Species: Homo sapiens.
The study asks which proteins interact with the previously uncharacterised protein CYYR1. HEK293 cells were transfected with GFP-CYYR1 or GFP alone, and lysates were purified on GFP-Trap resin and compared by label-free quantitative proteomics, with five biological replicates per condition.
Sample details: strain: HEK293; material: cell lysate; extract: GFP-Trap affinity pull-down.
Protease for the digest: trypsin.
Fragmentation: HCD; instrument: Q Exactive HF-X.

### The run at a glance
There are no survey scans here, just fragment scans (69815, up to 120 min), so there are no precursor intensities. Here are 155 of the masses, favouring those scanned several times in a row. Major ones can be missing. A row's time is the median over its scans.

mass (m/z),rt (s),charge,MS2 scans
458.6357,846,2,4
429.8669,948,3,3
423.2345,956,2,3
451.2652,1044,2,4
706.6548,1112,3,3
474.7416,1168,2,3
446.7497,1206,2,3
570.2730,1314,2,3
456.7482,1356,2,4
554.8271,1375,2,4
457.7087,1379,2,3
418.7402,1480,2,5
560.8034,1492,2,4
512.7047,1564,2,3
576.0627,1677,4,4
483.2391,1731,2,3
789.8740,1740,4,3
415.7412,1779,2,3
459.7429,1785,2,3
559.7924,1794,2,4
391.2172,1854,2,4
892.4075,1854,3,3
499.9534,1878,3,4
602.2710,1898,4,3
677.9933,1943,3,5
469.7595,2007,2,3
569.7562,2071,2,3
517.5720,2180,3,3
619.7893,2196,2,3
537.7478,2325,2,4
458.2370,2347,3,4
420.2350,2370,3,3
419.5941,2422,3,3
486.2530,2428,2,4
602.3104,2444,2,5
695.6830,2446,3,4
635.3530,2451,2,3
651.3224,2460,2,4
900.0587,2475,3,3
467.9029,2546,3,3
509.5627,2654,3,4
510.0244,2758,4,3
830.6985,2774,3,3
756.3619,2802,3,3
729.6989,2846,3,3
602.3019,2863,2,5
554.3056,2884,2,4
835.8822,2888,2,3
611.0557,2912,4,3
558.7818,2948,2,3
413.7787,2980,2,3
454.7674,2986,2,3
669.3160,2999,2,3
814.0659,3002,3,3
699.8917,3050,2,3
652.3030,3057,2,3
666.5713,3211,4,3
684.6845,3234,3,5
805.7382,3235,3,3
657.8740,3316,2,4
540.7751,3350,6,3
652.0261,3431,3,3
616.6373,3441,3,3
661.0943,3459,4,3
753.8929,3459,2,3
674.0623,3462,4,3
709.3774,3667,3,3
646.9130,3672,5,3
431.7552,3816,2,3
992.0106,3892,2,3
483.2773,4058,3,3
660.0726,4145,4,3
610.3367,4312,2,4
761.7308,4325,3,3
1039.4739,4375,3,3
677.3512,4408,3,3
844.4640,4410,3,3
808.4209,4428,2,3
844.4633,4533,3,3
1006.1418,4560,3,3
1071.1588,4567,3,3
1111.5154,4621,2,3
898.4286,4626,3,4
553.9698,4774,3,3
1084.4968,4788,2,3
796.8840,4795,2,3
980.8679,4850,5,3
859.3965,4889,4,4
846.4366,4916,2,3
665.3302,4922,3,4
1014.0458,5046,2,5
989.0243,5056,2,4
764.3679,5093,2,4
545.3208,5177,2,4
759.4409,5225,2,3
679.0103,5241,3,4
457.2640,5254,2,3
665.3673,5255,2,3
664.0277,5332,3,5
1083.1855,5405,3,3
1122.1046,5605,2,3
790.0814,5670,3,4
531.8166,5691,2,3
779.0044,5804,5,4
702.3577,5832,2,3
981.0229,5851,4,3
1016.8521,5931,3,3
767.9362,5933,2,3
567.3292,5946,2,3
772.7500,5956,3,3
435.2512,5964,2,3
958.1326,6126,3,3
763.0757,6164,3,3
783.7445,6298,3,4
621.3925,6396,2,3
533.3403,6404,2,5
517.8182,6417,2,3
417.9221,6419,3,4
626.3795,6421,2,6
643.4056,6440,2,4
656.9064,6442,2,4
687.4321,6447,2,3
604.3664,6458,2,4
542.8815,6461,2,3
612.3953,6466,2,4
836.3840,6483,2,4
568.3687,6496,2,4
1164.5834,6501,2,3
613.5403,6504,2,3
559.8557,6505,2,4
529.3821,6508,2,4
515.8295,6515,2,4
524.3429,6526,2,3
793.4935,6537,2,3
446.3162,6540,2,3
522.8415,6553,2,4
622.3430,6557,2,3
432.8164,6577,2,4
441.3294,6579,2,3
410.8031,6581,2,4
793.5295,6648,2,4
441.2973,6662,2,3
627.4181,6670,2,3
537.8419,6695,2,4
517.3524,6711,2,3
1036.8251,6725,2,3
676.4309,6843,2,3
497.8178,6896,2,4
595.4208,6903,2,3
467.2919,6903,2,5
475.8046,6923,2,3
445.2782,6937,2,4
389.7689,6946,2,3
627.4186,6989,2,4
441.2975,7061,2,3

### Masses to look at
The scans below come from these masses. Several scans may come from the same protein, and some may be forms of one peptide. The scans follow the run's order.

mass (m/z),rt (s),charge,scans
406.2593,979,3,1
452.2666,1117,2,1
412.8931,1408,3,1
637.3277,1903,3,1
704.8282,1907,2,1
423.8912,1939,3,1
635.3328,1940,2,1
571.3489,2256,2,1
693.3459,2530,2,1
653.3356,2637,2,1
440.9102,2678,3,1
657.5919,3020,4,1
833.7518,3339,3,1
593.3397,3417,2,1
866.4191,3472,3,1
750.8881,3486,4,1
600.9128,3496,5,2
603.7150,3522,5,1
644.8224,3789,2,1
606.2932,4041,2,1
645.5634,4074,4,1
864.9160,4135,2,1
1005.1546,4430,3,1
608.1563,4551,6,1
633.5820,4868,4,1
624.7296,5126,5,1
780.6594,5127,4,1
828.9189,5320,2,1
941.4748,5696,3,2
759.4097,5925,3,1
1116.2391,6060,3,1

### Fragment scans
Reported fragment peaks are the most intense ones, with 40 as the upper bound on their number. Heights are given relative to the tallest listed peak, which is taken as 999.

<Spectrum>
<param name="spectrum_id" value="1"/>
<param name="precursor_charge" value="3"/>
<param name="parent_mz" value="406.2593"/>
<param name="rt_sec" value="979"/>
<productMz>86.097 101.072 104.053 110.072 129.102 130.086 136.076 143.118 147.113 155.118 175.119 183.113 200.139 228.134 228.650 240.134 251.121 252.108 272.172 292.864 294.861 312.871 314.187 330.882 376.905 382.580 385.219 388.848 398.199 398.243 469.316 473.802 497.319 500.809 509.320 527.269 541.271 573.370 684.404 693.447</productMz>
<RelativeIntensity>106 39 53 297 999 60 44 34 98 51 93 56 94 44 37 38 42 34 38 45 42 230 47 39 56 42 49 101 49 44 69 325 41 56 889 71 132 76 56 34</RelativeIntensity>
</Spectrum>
Rank 1: AKAPRPVPKPR
Confidence: 0.99
Other candidates: -
Fragment assignments:
- 175.119: y1
- 183.113: b2-NH3
- 200.139: b2
- 272.172: y2
- 382.580: y10 3+
- 473.802: y8 2+
- 497.319: y4
- 500.809: y9-NH3 2+
- 509.320: y9 2+
- 573.370: y10 2+
- 693.447: y6

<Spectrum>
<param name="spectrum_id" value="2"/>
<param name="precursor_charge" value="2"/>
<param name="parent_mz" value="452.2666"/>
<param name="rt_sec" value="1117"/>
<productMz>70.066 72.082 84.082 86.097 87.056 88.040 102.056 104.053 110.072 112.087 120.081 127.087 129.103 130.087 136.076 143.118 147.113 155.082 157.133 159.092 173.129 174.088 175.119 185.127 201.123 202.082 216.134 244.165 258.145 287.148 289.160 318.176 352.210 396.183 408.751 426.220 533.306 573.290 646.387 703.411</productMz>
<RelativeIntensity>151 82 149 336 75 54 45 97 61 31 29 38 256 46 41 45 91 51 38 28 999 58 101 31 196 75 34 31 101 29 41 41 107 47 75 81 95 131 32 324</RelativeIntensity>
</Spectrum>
Rank 1: SLGLSKGNK
Confidence: 0.99
Other candidates: -
Fragment assignments:
- 84.082: immonium K-NH3
- 86.097: immonium L/I
- 87.056: immonium N
- 129.103: y1-H2O
- 130.087: y1-NH3
- 147.113: y1
- 173.129: a2
- 201.123: b2
- 216.134: internal SK
- 258.145: b3
- 318.176: y3
- 352.210: y7 2+
- 408.751: y8 2+
- 533.306: y5
- 646.387: y6
- 703.411: y7

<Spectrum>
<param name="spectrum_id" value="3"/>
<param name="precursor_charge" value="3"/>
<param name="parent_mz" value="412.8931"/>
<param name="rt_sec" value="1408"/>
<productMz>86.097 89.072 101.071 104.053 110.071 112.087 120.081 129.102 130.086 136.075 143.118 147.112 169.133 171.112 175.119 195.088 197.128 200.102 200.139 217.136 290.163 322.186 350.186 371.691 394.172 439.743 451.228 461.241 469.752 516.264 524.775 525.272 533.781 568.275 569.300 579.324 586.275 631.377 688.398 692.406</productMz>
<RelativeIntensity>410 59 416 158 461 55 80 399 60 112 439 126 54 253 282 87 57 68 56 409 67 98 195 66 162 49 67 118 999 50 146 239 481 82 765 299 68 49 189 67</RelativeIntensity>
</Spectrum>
Rank 1: VAQPVRGCGPPR
Confidence: 0.99
Other candidates: -
Fragment assignments:
- 101.071: immonium Q
- 112.087: immonium R-NH3
- 143.118: a2
- 169.133: internal PV-CO
- 171.112: b2
- 175.119: y1
- 197.128: internal PV
- 200.102: internal AQ
- 371.691: y7 2+
- 461.241: y9-NH3 2+
- 469.752: y9 2+
- 525.272: y10-NH3 2+
- 533.781: y10 2+
- 569.300: y11 2+
- 586.275: y6

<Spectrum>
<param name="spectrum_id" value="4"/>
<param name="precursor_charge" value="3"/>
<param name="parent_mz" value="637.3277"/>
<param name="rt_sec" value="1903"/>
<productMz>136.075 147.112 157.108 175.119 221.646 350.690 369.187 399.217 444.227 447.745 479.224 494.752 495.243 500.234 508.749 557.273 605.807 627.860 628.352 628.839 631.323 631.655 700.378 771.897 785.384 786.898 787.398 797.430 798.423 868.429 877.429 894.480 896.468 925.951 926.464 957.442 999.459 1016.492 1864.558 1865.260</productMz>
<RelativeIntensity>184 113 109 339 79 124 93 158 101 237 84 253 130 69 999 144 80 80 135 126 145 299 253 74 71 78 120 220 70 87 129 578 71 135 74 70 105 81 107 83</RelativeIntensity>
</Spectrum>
Rank 1: RPDRQAYEPPPPPAYR
Confidence: 0.99
Other candidates: -
Fragment assignments:
- 136.075: immonium Y
- 157.108: y1-H2O
- 175.119: y1
- 350.690: y6 2+
- 369.187: b3
- 399.217: y7 2+
- 444.227: b7 2+
- 447.745: y8 2+
- 500.234: b8-NH3 2+
- 508.749: b8 2+
- 557.273: b9 2+
- 605.807: b10 2+
- 631.323: precursor-H2O 3+
- 631.655: precursor-NH3 3+
- 700.378: y6
- 786.898: b14 2+
- 787.398: b14 2+ iso1
- 797.430: y7
- 868.429: b15 2+
- 877.429: y15 2+
- 894.480: y8
- 999.459: b8-NH3
- 1016.492: b8

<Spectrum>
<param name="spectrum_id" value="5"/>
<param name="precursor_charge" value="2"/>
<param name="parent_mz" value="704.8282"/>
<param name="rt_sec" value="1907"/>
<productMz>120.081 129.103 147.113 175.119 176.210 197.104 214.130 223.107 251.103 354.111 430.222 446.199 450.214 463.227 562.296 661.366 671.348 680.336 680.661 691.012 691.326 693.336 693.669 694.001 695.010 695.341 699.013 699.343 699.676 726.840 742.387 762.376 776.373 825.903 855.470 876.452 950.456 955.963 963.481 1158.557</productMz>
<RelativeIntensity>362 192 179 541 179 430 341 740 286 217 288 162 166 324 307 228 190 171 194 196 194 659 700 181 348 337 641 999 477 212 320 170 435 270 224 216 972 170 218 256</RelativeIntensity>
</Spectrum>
Rank 1: SYCAEIAHNVSSK
Confidence: 0.99
Other candidates: -
Fragment assignments:
- 129.103: y1-H2O
- 147.113: y1
- 223.107: a2
- 251.103: b2
- 354.111: b3
- 671.348: y6
- 742.387: y7
- 855.470: y8
- 1158.557: y11
Further peaks fit a co-eluting peptide: GRGGGGGGFRGFSSGSAVVSGGSR (3+, m/z 705.01): y1 175.119, b2 214.130, y5 463.227, y6 562.296, y7 661.366, y10 876.452, y11 963.481

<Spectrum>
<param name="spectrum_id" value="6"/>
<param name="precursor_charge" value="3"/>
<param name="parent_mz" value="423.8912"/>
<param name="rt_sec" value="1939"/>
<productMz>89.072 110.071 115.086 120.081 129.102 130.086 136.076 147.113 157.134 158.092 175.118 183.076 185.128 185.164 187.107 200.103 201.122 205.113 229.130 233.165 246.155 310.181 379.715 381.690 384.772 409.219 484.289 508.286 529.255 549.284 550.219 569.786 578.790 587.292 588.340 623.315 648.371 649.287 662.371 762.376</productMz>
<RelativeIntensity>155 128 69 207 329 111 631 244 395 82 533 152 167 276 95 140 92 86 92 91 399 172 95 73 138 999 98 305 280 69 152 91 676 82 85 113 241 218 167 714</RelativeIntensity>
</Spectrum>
Rank 1: IVRDYDVYAR
Confidence: 0.99
Other candidates: -
Fragment assignments:
- 136.076: immonium Y
- 158.092: y1-NH3
- 175.118: y1
- 185.164: a2
- 205.113: y3 2+
- 229.130: y2-NH3
- 246.155: y2
- 381.690: b6 2+
- 409.219: y3
- 484.289: b4
- 508.286: y4
- 529.255: y8 2+
- 569.786: y9-H2O 2+
- 578.790: y9 2+
- 623.315: y5
- 762.376: b6

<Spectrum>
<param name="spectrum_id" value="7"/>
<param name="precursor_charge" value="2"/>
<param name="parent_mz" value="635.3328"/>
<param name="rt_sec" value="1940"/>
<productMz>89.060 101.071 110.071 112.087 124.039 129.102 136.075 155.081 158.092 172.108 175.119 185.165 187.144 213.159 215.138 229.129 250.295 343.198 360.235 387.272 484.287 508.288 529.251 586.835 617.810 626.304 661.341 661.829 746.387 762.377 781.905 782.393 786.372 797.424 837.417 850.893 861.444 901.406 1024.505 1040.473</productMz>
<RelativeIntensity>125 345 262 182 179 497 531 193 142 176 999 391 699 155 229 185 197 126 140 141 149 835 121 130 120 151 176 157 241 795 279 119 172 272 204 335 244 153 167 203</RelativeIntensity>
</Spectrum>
Same neutral mass as scan 6, in a different charge state and at about the same time. The peaks in common include scan 6's b4, b6, y1, y4 and y8 2+.
Rank 1: IVRDYDVYAR
Confidence: 0.99
Other candidates: -
Fragment assignments:
- 112.087: immonium R-NH3
- 136.075: immonium Y
- 158.092: y1-NH3
- 175.119: y1
- 185.165: a2
- 213.159: b2
- 229.129: y2-NH3
- 484.287: b4
- 508.288: y4
- 529.251: y8 2+
- 762.377: b6
- 786.372: y6
- 861.444: b7
- 901.406: y7
- 1024.505: b8
- 1040.473: y8-NH3

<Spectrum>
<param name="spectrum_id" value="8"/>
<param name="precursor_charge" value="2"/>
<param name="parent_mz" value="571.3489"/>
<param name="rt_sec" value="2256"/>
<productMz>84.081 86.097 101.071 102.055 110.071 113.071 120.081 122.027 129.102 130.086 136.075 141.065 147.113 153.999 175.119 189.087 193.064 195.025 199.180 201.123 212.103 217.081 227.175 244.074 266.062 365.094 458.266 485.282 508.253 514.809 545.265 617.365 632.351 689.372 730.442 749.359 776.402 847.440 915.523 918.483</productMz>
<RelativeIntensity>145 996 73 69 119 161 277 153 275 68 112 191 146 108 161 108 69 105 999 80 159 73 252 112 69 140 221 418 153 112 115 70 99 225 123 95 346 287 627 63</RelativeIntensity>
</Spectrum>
Rank 1: LIGQLNLKDK
Confidence: 0.99
Other candidates: -
Fragment assignments:
- 84.081: immonium K-NH3
- 86.097: immonium L/I
- 101.071: immonium Q
- 129.102: y1-H2O
- 130.086: y1-NH3
- 147.113: y1
- 199.180: a2
- 227.175: b2
- 458.266: y8 2+
- 514.809: y9 2+
- 617.365: y5
- 730.442: y6
- 915.523: y8

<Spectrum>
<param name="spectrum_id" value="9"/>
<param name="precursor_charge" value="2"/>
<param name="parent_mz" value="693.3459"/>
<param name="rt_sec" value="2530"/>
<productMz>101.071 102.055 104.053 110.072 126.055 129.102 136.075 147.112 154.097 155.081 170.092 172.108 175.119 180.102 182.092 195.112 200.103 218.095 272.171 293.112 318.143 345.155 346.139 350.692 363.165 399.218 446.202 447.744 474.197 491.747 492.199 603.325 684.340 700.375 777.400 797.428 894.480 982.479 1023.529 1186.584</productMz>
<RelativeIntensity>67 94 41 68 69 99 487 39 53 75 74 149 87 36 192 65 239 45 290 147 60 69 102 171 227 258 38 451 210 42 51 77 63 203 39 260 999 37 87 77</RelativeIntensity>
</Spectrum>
Compared with scan 4, this peptide measures about 524.28 Da lighter. Recurring here: scan 4's y1, y6, y6 2+, y7, y7 2+, y8 and y8 2+.
Rank 1: QAYEPPPPPAYR
Confidence: 0.99
Other candidates: -
Fragment assignments:
- 101.071: a1
- 102.055: immonium E
- 136.075: immonium Y
- 172.108: a2
- 175.119: y1
- 182.092: b2-H2O
- 195.112: internal PP
- 200.103: b2
- 293.112: internal YE
- 345.155: b3-H2O
- 346.139: b3-NH3
- 350.692: y6 2+
- 363.165: b3
- 399.218: y7 2+
- 447.744: y8 2+
- 474.197: b4-H2O
- 603.325: y5
- 684.340: precursor-H2O 2+
- 700.375: y6
- 797.428: y7
- 894.480: y8
- 1023.529: y9
- 1186.584: y10

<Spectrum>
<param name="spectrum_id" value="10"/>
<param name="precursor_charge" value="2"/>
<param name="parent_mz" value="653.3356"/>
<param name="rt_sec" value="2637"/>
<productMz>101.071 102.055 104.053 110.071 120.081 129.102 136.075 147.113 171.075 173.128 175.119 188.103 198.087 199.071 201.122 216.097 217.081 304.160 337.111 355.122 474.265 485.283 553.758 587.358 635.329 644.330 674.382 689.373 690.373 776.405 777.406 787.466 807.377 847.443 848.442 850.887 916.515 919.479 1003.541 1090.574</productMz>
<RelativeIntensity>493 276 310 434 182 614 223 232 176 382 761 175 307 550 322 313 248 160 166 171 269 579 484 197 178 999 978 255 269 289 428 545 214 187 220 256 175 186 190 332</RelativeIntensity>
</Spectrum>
Rank 1: QSSSEISLAVER
Confidence: 0.99
Other candidates: -
Fragment assignments:
- 101.071: a1
- 102.055: immonium E
- 173.128: internal IS-CO
- 175.119: y1
- 188.103: a2
- 198.087: b2-H2O
- 199.071: b2-NH3
- 201.122: internal IS
- 216.097: b2
- 217.081: internal SE
- 304.160: y2
- 474.265: y4
- 644.330: precursor-H2O 2+
- 674.382: y6
- 787.466: y7
- 916.515: y8
- 1003.541: y9
- 1090.574: y10

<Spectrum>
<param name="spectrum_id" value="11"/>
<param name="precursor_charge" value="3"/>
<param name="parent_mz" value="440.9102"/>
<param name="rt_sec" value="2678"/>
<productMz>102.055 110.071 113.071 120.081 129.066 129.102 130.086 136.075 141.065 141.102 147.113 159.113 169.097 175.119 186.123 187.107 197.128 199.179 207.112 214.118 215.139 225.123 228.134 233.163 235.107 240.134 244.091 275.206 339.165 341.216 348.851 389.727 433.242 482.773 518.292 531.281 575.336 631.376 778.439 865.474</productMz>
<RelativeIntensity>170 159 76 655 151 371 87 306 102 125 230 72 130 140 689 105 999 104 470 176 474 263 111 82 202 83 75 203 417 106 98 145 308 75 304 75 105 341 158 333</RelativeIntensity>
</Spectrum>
Rank 1: ELNVSFINEKK
Confidence: 0.99
Other candidates: -
Fragment assignments:
- 102.055: a1
- 120.081: immonium F
- 129.102: y1-H2O
- 130.086: y1-NH3
- 147.113: y1
- 159.113: internal VS-CO
- 169.097: internal VS-H2O
- 186.123: internal NV-CO
- 187.107: internal VS
- 207.112: internal SF-CO
- 214.118: internal NV
- 215.139: a2
- 225.123: b2-H2O
- 228.134: internal LN
- 235.107: internal SF
- 244.091: internal NE
- 275.206: y2
- 339.165: b3-H2O
- 389.727: y6 2+
- 433.242: y7 2+
- 482.773: y8 2+
- 518.292: y4
- 531.281: y9-NH3 2+
- 631.376: y5
- 778.439: y6
- 865.474: y7

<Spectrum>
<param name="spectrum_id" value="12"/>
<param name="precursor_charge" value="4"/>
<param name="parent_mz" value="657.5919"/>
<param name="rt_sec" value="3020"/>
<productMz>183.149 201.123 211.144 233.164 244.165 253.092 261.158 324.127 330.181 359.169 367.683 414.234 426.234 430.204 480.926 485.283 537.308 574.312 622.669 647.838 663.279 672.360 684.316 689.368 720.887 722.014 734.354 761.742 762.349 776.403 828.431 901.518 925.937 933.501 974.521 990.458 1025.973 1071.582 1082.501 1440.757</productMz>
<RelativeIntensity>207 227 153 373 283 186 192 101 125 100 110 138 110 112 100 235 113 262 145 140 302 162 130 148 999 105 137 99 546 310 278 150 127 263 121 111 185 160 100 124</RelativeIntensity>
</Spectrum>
Rank 1: GGEHGPQVPLSQPPEDELDRLTKK
Confidence: 0.90
Other candidates: -
Fragment assignments:
- 183.149: internal PL-CO
- 201.123: internal LS
- 211.144: internal PL
- 324.127: internal GEH
- 426.234: internal PLSQ
- 430.204: b9 2+
- 480.926: y12 3+
- 622.669: y16 3+
- 663.279: b7
- 672.360: y11 2+
- 720.887: y12 2+
- 734.354: a8
- 762.349: b8
- 776.403: y13-NH3 2+
- 828.431: y14 2+
- 925.937: b18-NH3 2+
- 933.501: y16 2+
- 974.521: y17-NH3 2+
- 1440.757: y12

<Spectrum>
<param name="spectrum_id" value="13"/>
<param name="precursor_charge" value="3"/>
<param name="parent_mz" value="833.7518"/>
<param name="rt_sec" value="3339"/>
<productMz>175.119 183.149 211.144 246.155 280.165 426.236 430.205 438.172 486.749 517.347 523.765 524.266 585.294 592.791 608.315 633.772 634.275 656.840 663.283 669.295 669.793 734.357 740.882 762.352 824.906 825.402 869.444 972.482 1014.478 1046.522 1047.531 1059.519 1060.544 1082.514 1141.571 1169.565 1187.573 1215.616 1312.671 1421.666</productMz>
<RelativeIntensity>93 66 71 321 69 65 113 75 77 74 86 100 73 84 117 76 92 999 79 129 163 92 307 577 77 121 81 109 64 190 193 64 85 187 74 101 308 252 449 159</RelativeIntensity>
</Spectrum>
Compared with scan 12, this peptide measures about 128.10 Da lighter. The peaks in common include scan 12's b7, b8 and b9 2+. Shifted by that mass, divided by the ion's charge: that scan's y11 2+ to 608.315 (y10 2+ here), y12 to 1312.671 (y11 here), y12 2+ to 656.840 (y11 2+ here), y16 2+ to 869.444 (y15 2+ here).
Rank 1: GGEHGPQVPLSQPPEDELDRLTK
Confidence: 0.90
Other candidates: -
Fragment assignments:
- 183.149: internal PL-CO
- 211.144: internal PL
- 426.236: internal PLSQ
- 430.205: b9 2+
- 438.172: b5
- 486.749: b10 2+
- 517.347: y4
- 585.294: b12-H2O 2+
- 608.315: y10 2+
- 656.840: y11 2+
- 663.283: b7
- 734.357: a8
- 762.352: b8
- 869.444: y15 2+
- 972.482: b10
- 1059.519: b11
- 1169.565: b12-H2O
- 1187.573: b12
- 1215.616: y10
- 1312.671: y11

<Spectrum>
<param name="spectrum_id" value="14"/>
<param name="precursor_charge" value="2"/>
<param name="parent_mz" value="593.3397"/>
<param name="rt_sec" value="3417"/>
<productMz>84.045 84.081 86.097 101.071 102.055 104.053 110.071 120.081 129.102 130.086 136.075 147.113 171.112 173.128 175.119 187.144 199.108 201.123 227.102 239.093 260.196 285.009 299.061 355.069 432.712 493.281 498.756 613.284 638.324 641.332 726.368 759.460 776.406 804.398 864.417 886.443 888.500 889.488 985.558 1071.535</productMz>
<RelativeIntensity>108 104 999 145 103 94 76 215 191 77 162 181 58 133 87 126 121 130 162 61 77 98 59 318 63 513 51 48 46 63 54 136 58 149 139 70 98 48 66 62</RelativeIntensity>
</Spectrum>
Rank 1: LSPEASDLIIK
Confidence: 0.99
Other candidates: -
Fragment assignments:
- 84.045: immonium E-H2O
- 84.081: immonium K-NH3
- 86.097: immonium L/I
- 102.055: immonium E
- 129.102: y1-H2O
- 130.086: y1-NH3
- 147.113: y1
- 173.128: a2
- 199.108: internal PE-CO
- 201.123: b2
- 227.102: internal PE
- 260.196: y2
- 493.281: y9 2+
- 613.284: internal PEASDL
- 759.460: y7
- 888.500: y8
- 985.558: y9

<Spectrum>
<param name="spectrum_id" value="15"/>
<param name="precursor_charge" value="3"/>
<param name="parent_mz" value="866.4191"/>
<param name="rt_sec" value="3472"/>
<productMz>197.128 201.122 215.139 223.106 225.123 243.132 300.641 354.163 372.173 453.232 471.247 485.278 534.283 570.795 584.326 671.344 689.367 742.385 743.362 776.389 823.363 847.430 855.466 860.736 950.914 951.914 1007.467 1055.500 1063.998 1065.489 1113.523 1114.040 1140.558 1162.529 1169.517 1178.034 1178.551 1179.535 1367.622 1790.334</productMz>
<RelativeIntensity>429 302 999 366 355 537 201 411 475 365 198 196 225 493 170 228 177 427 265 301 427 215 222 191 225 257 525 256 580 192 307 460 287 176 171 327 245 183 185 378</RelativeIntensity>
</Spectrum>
Compared with scan 5, this peptide measures about 1188.59 Da heavier. Recurring here: that scan's y6, y7 and y8.
Rank 1: ELEVLLM[Oxidation]CNKSYCAEIAHNVSSK
Confidence: 0.90
Other candidates: -
Fragment assignments:
- 215.139: a2
- 225.123: b2-H2O
- 243.132: b2
- 354.163: b3-H2O
- 372.173: b3
- 453.232: b4-H2O
- 471.247: b4
- 534.283: y5
- 584.326: b5
- 671.344: y6
- 742.385: y7
- 855.466: y8
- 860.736: precursor-NH3 3+
- 950.914: y17 2+
- 1007.467: y18 2+
- 1055.500: y19-NH3 2+
- 1063.998: y19 2+
- 1113.523: y20 2+
- 1140.558: y11-H2O
- 1178.034: y21 2+

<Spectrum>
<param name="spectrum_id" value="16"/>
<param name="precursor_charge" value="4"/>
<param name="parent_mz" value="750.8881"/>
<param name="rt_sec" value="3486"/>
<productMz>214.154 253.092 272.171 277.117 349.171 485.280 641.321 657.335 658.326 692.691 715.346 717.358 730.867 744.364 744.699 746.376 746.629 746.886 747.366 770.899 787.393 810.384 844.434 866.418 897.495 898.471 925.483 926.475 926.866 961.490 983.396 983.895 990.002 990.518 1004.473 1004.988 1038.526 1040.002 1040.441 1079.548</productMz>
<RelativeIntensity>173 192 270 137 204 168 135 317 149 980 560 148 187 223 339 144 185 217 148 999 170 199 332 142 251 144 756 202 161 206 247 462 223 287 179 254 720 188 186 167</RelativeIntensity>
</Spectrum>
Rank 1: RGASQASGPLPGPHFPLPGRGEVWGPGYR
Confidence: 0.90
Other candidates: -
Fragment assignments:
- 349.171: b8-H2O 2+
- 641.321: y17 3+
- 657.335: b14 2+
- 658.326: b7
- 692.691: y19 3+
- 715.346: b8
- 730.867: b15 2+
- 746.376: precursor-H2O 4+
- 746.629: precursor-NH3 4+
- 746.886: precursor-NH3 4+ iso1
- 770.899: y14 2+
- 844.434: y15 2+
- 925.483: b10
- 961.490: y17 2+
- 990.002: y18 2+
- 1038.526: y19 2+
- 1079.548: b12

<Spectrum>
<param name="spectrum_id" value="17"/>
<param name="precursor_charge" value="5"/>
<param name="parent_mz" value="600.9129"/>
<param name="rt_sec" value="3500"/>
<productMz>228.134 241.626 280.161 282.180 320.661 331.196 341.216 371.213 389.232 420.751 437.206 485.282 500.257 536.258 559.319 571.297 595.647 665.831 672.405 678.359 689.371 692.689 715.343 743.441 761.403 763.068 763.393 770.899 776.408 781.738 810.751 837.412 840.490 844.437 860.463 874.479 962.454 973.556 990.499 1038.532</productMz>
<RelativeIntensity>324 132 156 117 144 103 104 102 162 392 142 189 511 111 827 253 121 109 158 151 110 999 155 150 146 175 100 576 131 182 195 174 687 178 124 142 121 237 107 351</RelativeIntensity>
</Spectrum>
The same neutral mass as scan 16, at another charge and at about the same time. Shared peaks include scan 16's b8, y14 2+, y15 2+, y19 2+ and y19 3+.
Rank 1: RGASQASGPLPGPHFPLPGRGEVWGPGYR
Confidence: 0.90
Other candidates: -
Fragment assignments:
- 241.626: b5-H2O 2+
- 320.661: b7-H2O 2+
- 500.257: b5
- 536.258: internal PGPHF
- 571.297: b6
- 665.831: y12 2+
- 689.371: internal PHFPLP
- 692.689: y19 3+
- 715.343: b8
- 770.899: y14 2+
- 781.738: y22 3+
- 810.751: y23 3+
- 844.437: y15 2+
- 1038.532: y19 2+

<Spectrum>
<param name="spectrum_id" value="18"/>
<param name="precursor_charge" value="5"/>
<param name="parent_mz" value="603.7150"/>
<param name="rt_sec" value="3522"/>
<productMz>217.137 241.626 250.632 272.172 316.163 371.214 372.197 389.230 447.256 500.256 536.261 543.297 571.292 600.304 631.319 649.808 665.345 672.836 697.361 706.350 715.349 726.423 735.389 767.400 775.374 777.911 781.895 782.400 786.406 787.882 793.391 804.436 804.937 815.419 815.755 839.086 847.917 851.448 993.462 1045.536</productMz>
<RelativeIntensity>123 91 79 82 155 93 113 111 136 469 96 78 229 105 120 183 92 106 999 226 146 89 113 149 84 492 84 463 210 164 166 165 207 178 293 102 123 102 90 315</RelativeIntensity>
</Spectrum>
Rank 1: RGASQASGPLPGPHFPLPGR[Methyl]GEVWGPGYR
Confidence: 0.30
Other candidates: -
Fragment assignments:
- 241.626: b5-H2O 2+
- 250.632: b5 2+
- 372.197: b4
- 500.256: b5
- 536.261: internal PGPHF
- 543.297: a6
- 571.292: b6
- 600.304: precursor-NH3 5+
- 672.836: y12 2+
- 697.361: y19 3+
- 715.349: b8
- 767.400: y21 3+
- 777.911: y14 2+
- 786.406: y22 3+
- 815.419: y23 3+
- 815.755: y23 3+ iso1
- 851.448: y15 2+
- 1045.536: y19 2+

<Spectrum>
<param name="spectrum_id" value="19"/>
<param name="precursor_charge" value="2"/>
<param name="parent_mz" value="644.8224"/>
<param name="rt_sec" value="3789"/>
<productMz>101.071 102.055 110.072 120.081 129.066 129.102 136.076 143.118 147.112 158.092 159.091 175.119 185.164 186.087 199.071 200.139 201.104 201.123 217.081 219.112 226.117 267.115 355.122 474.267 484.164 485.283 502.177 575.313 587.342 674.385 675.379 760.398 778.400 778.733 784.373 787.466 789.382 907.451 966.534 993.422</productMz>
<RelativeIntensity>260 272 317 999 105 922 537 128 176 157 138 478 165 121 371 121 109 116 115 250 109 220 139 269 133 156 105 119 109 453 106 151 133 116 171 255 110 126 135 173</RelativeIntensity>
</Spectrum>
Relative to scan 10, the neutral mass is about 17.03 Da lighter. Shared peaks include that scan's y1, y4, y6 and y7. Moved by the same mass: that scan's b2 to 199.071.
Rank 1: [Gln->pyro-Glu]-QSSSEISLAVER
Confidence: 0.99
Other candidates: -
Fragment assignments:
- 101.071: immonium Q
- 102.055: immonium E
- 158.092: y1-NH3
- 175.119: y1
- 199.071: b2
- 355.122: b4-H2O
- 474.267: y4
- 484.164: b5-H2O
- 502.177: b5
- 674.385: y6
- 787.466: y7

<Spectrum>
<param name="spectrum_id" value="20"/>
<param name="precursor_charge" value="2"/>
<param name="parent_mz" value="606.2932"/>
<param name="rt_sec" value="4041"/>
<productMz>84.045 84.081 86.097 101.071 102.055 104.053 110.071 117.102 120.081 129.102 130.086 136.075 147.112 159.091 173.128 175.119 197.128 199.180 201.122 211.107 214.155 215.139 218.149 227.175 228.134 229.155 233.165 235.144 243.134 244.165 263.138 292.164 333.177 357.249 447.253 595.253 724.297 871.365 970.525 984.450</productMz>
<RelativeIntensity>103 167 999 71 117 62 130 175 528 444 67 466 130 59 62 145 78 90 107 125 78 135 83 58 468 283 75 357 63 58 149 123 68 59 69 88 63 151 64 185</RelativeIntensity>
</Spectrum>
Rank 1: VQIFEMMDAK
Confidence: 0.99
Other candidates: -
Fragment assignments:
- 84.045: immonium E-H2O
- 84.081: immonium K-NH3
- 86.097: immonium L/I
- 101.071: immonium Q
- 102.055: immonium E
- 104.053: immonium M
- 120.081: immonium F
- 129.102: y1-H2O
- 130.086: y1-NH3
- 147.112: y1
- 201.122: y2-NH3
- 211.107: b2-NH3
- 218.149: y2
- 228.134: b2
- 333.177: y3
- 595.253: y5
- 724.297: y6
- 871.365: y7
- 984.450: y8

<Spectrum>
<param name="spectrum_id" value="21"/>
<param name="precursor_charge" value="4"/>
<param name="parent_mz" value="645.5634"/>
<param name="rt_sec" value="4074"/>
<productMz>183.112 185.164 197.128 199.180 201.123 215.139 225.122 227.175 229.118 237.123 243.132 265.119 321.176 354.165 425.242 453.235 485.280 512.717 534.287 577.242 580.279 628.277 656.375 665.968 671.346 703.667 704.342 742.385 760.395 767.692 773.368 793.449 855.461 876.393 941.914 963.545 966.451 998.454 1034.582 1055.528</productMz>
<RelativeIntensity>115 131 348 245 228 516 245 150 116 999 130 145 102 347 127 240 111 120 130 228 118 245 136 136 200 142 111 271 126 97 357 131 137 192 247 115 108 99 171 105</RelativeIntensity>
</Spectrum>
Rank 1: ELEVLLM[Oxidation]CNKS[Dehydrated]YCAEIAHNVSSK
Confidence: 0.30
Other candidates: ELEVLLM[Oxidation]CNKSYCAE[Dehydrated]IAHNVSSK (0.05)
These differ only in where the modification sits.
Fragment assignments for the first candidate:
- 199.180: internal LL-CO
- 201.123: internal EV-CO
- 215.139: a2
- 225.122: b2-H2O
- 227.175: internal LL
- 229.118: internal EV
- 243.132: b2
- 321.176: y3
- 354.165: b3-H2O
- 453.235: b4-H2O
- 534.287: y5
- 628.277: y17 3+
- 665.968: y18 3+
- 671.346: y6
- 703.667: y19 3+
- 742.385: y7
- 855.461: y8
- 941.914: y17 2+
- 966.451: y18-CH4SO 2+
- 998.454: y18 2+

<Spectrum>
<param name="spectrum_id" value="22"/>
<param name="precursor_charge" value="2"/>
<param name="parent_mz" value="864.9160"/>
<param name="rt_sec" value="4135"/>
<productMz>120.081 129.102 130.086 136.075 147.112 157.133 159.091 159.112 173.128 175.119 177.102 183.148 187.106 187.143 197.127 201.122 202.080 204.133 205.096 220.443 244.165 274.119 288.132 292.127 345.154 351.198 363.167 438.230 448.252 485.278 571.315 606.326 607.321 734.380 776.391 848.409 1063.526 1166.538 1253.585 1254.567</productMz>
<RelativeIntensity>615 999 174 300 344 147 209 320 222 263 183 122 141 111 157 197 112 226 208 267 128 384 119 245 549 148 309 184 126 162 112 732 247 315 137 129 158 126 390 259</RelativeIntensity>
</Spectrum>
Rank 1: GFSAISCTVEGAPASFGK
Confidence: 0.99
Other candidates: -
Fragment assignments:
- 120.081: immonium F
- 129.102: y1-H2O
- 130.086: y1-NH3
- 147.112: y1
- 173.128: internal IS-CO
- 177.102: a2
- 187.106: y2-NH3
- 201.122: internal IS
- 204.133: y2
- 205.096: b2
- 274.119: b3-H2O
- 292.127: b3
- 345.154: b4-H2O
- 351.198: y3
- 363.167: b4
- 438.230: y4
- 606.326: y6
- 734.380: y8
- 848.409: b9-H2O
- 1063.526: y11
- 1166.538: y12
- 1253.585: y13

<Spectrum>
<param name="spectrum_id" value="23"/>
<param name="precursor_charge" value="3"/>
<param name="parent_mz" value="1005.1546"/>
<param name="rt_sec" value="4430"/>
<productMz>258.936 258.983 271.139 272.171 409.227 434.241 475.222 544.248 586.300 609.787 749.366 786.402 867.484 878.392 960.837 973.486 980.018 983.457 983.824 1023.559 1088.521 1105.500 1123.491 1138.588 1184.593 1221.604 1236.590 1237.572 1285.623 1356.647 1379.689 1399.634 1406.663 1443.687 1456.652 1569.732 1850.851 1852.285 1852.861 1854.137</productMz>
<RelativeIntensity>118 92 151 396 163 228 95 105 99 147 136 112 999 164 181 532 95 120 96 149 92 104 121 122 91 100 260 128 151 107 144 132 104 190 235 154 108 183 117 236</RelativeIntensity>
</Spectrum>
Rank 1: RNDSIYEASSLYGISAM[Oxidation]DGVPFTLHPR isolated at M+1
Confidence: 0.99
Other candidates: -
Fragment assignments:
- 272.171: y2
- 409.227: y3
- 434.241: y7 2+
- 475.222: b8 2+
- 586.300: b5
- 609.787: b11-H2O 2+
- 749.366: b6
- 867.484: y7
- 878.392: b7
- 1023.559: y9
- 1105.500: b10-H2O
- 1123.491: b10
- 1138.588: y10
- 1236.590: b11
- 1237.572: b23-NH3 2+
- 1285.623: y11
- 1356.647: y12
- 1379.689: y13-CH4SO
- 1399.634: b12
- 1443.687: y13
- 1456.652: b13
- 1569.732: b14

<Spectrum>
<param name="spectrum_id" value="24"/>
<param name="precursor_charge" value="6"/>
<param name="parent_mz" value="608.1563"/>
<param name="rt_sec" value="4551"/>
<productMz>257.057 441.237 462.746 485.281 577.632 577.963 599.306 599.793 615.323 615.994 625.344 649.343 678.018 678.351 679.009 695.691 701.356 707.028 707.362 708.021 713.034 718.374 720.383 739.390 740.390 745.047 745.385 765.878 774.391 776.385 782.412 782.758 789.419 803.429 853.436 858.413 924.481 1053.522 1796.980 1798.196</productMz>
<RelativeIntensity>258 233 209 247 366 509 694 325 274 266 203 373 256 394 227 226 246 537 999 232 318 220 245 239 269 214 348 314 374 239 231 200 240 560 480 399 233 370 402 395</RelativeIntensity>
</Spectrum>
Rank 1: GGLRPGSLDAEIDLLSSTLAELNGGRGHASRRPDR
Confidence: 0.60
Other candidates: -
Fragment assignments:
- 441.237: y12 3+
- 462.746: b10 2+
- 625.344: b7
- 713.034: y20 3+
- 718.374: y13 2+
- 745.385: b15-H2O 2+
- 789.419: b16-NH3 2+
- 853.436: b9
- 924.481: b10
- 1053.522: b11

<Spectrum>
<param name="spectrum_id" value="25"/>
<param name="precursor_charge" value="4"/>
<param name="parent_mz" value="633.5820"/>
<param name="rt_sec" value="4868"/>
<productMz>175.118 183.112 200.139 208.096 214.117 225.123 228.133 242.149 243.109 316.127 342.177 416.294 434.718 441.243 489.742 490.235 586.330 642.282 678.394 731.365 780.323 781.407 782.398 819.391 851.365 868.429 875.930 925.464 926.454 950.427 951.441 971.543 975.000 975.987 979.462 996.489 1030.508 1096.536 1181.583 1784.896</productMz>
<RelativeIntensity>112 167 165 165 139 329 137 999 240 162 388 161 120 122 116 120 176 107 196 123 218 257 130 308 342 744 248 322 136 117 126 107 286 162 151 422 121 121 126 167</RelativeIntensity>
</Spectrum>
Rank 1: LQVNQVVIHEDFIQSCFDRLK
Confidence: 0.99
Other candidates: -
Fragment assignments:
- 200.139: y3-NH3 2+
- 214.117: internal VN
- 225.123: b2-NH3
- 228.133: internal QV
- 242.149: b2
- 243.109: internal NQ
- 342.177: internal QVN
- 416.294: y3
- 434.718: y7 2+
- 441.243: internal VNQV
- 489.742: y8-H2O 2+
- 490.235: y8-NH3 2+
- 678.394: y5
- 781.407: y6
- 819.391: y13 2+
- 868.429: y7
- 875.930: y14 2+
- 925.464: y15 2+
- 975.000: y16 2+
- 979.462: y8-NH3
- 996.489: y8
- 1030.508: y17-NH3 2+

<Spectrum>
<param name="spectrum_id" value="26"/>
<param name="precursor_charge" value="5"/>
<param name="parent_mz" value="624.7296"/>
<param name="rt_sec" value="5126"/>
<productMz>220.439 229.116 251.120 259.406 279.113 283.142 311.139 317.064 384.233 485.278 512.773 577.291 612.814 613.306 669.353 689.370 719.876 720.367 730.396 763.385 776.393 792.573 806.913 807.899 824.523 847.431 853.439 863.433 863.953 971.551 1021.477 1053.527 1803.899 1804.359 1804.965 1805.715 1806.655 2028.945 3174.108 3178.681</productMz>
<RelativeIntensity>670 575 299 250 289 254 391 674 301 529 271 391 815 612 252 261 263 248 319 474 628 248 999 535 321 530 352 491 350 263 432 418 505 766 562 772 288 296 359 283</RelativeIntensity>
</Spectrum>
Rank 1: GGLRPGSLDAEIDLLSSTLAELNGGRGHASR
Confidence: 0.90
Other candidates: -
Fragment assignments:
- 384.233: b4
- 512.773: y10 2+
- 577.291: y11 2+
- 612.814: y12 2+
- 669.353: y13 2+
- 719.876: y14 2+
- 763.385: y15 2+
- 806.913: y16 2+
- 853.439: b9
- 863.433: y17 2+
- 1053.527: b11

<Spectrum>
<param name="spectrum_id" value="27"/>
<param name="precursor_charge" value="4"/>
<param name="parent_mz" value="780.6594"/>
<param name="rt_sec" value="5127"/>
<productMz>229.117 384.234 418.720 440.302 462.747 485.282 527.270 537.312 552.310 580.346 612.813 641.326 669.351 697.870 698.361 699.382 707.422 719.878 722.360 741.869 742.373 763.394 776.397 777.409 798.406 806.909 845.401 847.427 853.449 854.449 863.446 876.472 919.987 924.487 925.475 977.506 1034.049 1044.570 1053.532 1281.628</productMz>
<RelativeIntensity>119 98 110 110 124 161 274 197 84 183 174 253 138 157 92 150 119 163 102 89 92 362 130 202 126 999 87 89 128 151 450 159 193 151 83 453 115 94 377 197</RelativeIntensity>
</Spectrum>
The same neutral mass as scan 26, in a different charge state and at about the same time. The peaks in common include scan 26's b9, b11, y12 2+, y13 2+, y14 2+, y15 2+, y16 2+ and y17 2+.
Rank 1: GGLRPGSLDAEIDLLSSTLAELNGGRGHASR
Confidence: 0.90
Other candidates: -
Fragment assignments:
- 229.117: internal LD
- 384.234: b4
- 418.720: b9-NH3 2+
- 462.747: b10 2+
- 527.270: y5
- 612.813: y12 2+
- 641.326: b13 2+
- 669.351: y13 2+
- 697.870: b14 2+
- 719.878: y14 2+
- 763.394: y15 2+
- 776.397: precursor-NH3 4+
- 798.406: y16-NH3 2+
- 806.909: y16 2+
- 853.449: b9
- 854.449: y17-H2O 2+
- 863.446: y17 2+
- 919.987: y18 2+
- 924.487: b10
- 977.506: y19 2+
- 1034.049: y20 2+
- 1053.532: b11
- 1281.628: b13

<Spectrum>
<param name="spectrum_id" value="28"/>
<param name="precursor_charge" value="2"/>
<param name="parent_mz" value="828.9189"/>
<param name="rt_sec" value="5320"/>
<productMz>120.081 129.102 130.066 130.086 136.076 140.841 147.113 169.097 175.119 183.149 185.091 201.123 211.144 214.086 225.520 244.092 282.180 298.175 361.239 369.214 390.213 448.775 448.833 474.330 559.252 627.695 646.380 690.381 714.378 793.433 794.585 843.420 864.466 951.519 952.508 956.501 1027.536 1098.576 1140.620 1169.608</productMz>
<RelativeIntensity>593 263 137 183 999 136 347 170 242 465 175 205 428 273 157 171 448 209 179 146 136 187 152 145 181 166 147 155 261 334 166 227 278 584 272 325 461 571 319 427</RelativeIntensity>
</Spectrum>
Rank 1: SCSPLAFSAFGDLTIK
Confidence: 0.99
Other candidates: -
Fragment assignments:
- 120.081: immonium F
- 129.102: y1-H2O
- 130.086: y1-NH3
- 147.113: y1
- 282.180: internal PLA
- 298.175: internal SPL
- 361.239: y3
- 369.214: internal SPLA
- 474.330: y4
- 559.252: b6
- 646.380: y6
- 690.381: y13 2+
- 793.433: y7
- 864.466: y8
- 951.519: y9
- 1098.576: y10
- 1169.608: y11

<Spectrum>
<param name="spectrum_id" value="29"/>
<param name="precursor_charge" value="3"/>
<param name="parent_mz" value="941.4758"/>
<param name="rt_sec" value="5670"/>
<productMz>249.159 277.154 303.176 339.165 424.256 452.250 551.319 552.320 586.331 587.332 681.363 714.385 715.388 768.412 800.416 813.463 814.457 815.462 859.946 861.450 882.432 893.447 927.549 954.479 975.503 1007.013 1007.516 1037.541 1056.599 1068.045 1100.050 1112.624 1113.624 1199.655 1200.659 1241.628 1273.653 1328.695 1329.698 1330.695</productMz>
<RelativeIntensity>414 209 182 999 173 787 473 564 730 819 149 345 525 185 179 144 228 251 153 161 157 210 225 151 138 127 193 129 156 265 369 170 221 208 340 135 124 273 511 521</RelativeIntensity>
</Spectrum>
Rank 1: YISFLWQVADLGSSLNM[Oxidation]PPLRDGAR
Confidence: 0.90
Other candidates: -
Fragment assignments:
- 249.159: a2
- 277.154: b2
- 303.176: y3
- 768.412: y15-CH4SO 2+
- 800.416: y15 2+
- 861.450: y17-CH4SO 2+
- 893.447: y17 2+
- 1007.013: y19 2+
- 1007.516: y19 2+ iso1
- 1037.541: b8
- 1068.045: y20-CH4SO 2+
- 1100.050: y20 2+
- 1273.653: y23 2+

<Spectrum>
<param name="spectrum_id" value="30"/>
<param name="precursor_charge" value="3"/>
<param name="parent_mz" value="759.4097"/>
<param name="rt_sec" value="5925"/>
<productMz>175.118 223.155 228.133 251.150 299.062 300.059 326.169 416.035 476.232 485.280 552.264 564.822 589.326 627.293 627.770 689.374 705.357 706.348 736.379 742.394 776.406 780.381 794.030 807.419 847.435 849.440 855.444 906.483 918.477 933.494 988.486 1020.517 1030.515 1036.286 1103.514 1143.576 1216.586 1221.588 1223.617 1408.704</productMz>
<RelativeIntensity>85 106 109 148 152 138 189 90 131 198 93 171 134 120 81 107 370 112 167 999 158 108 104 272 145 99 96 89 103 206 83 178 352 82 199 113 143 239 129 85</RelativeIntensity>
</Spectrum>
Rank 1: HIPLDEPIDLLNVAFIAEEK
Confidence: 0.90
Other candidates: -
Fragment assignments:
- 223.155: a2
- 251.150: b2
- 326.169: internal PLD
- 476.232: y4
- 552.264: internal PLDEP
- 589.326: y5
- 705.357: b6
- 736.379: y6
- 807.419: y7
- 906.483: y8
- 1020.517: y9
- 1030.515: b9
- 1143.576: b10

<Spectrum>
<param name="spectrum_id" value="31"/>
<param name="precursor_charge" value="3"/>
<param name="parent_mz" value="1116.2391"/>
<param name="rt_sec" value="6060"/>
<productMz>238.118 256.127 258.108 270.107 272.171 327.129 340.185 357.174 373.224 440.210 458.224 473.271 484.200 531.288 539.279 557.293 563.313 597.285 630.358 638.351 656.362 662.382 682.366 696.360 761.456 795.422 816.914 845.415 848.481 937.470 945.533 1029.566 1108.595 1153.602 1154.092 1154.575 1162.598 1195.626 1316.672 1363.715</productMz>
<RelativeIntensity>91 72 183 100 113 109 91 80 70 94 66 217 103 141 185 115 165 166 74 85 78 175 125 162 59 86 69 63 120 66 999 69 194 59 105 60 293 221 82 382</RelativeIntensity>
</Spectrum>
Rank 1: [Acetyl]-AGSPELVVLDPPWDKELAAGTESQALVSATPR
Confidence: 0.90
Other candidates: -
Fragment assignments:
- 258.108: b3
- 272.171: y2
- 340.185: internal PEL
- 357.174: internal SATP
- 373.224: y3
- 484.200: b5
- 531.288: y5
- 597.285: b6
- 630.358: y6
- 696.360: b7
- 795.422: b8
- 1029.566: y10
- 1153.602: y22-H2O 2+
- 1154.092: y22-NH3 2+
- 1162.598: y22 2+
- 1316.672: y13

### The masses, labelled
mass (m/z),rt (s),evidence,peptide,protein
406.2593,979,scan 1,AKAPRPVPKPR,MVB12A
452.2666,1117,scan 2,SLGLSKGNK,EEF1E1
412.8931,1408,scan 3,VAQPVRGCGPPR,TRIP6
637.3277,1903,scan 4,RPDRQAYEPPPPPAYR,TRIP6
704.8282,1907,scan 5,SYCAEIAHNVSSK,RPL32
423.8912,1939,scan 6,IVRDYDVYAR,PCYT1A (or a close relative)
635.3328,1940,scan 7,IVRDYDVYAR,PCYT1A (or a close relative)
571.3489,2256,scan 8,LIGQLNLKDK,USP9X (or a close relative)
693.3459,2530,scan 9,QAYEPPPPPAYR,TRIP6
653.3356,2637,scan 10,QSSSEISLAVER,PRRC2A
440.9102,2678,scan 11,ELNVSFINEKK,PCYT1A
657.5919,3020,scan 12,GGEHGPQVPLSQPPEDELDRLTKK,TRIP6
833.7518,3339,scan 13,GGEHGPQVPLSQPPEDELDRLTK,TRIP6
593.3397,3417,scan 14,LSPEASDLIIK,LATS1
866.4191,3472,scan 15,ELEVLLM[Oxidation]CNKSYCAEIAHNVSSK,RPL32
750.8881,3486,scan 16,RGASQASGPLPGPHFPLPGRGEVWGPGYR,TRIP6
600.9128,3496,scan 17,RGASQASGPLPGPHFPLPGRGEVWGPGYR,TRIP6
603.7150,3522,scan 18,RGASQASGPLPGPHFPLPGR[Methyl]GEVWGPGYR (only a guess),"TRIP6, if the peptide is right"
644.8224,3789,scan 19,[Gln->pyro-Glu]-QSSSEISLAVER,PRRC2A
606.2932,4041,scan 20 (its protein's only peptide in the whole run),VQIFEMMDAK,NEK6 (rests on one peptide)
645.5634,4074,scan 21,ELEVLLM[Oxidation]CNKS[Dehydrated]YCAEIAHNVSSK (only a guess),"RPL32, if the peptide is right"
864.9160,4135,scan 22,GFSAISCTVEGAPASFGK,MVB12A
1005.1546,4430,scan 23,RNDSIYEASSLYGISAM[Oxidation]DGVPFTLHPR isolated at M+1,MVB12A
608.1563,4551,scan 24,GGLRPGSLDAEIDLLSSTLAELNGGRGHASRRPDR (uncertain),"TRIP6, if the peptide is right"
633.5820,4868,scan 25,LQVNQVVIHEDFIQSCFDRLK,USP9X
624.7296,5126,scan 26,GGLRPGSLDAEIDLLSSTLAELNGGRGHASR,TRIP6
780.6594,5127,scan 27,GGLRPGSLDAEIDLLSSTLAELNGGRGHASR,TRIP6
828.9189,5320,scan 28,SCSPLAFSAFGDLTIK,MVB12A
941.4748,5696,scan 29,YISFLWQVADLGSSLNM[Oxidation]PPLRDGAR,USP9X
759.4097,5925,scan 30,HIPLDEPIDLLNVAFIAEEK,ASNSD1
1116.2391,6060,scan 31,[Acetyl]-AGSPELVVLDPPWDKELAAGTESQALVSATPR,NSL1

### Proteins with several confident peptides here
- Scans 1, 22, 23 and 28: 4 peptides of Multivesicular body subunit 12A (MVB12A, Q96EY5). These scans cover residues 27-44, 150-160, 199-225 and 230-245 of its 273 residues.
- Scans 3, 4, 9, 12, 13, 16, 17, 26 and 27: 7 peptides of Thyroid receptor-interacting protein 6 (TRIP6, Q15654). These scans cover residues 86-132, 174-214 and 239-262 of its 476 residues. Scans 18 and 24 may belong here too.
- Scans 5 and 15: 2 peptides of Large ribosomal subunit protein eL32 (RPL32, P62910). These scans cover residues 84-106 of its 135 residues. Scan 21 may belong here too.
- Scans 6, 7 and 11: 2 peptides of Choline-phosphate cytidylyltransferase A (PCYT1A, P49585). These scans cover residues 209-218 and 229-239 of its 367 residues. 1 of the peptides could also come from a close relative.
- Scans 8, 25 and 29: 3 peptides of Ubiquitin carboxyl-terminal hydrolase 9X (USP9X, Q93008). These scans cover residues 804-824, 949-958 and 1017-1041 of its 2554 residues. 1 of the peptides could also come from a close relative.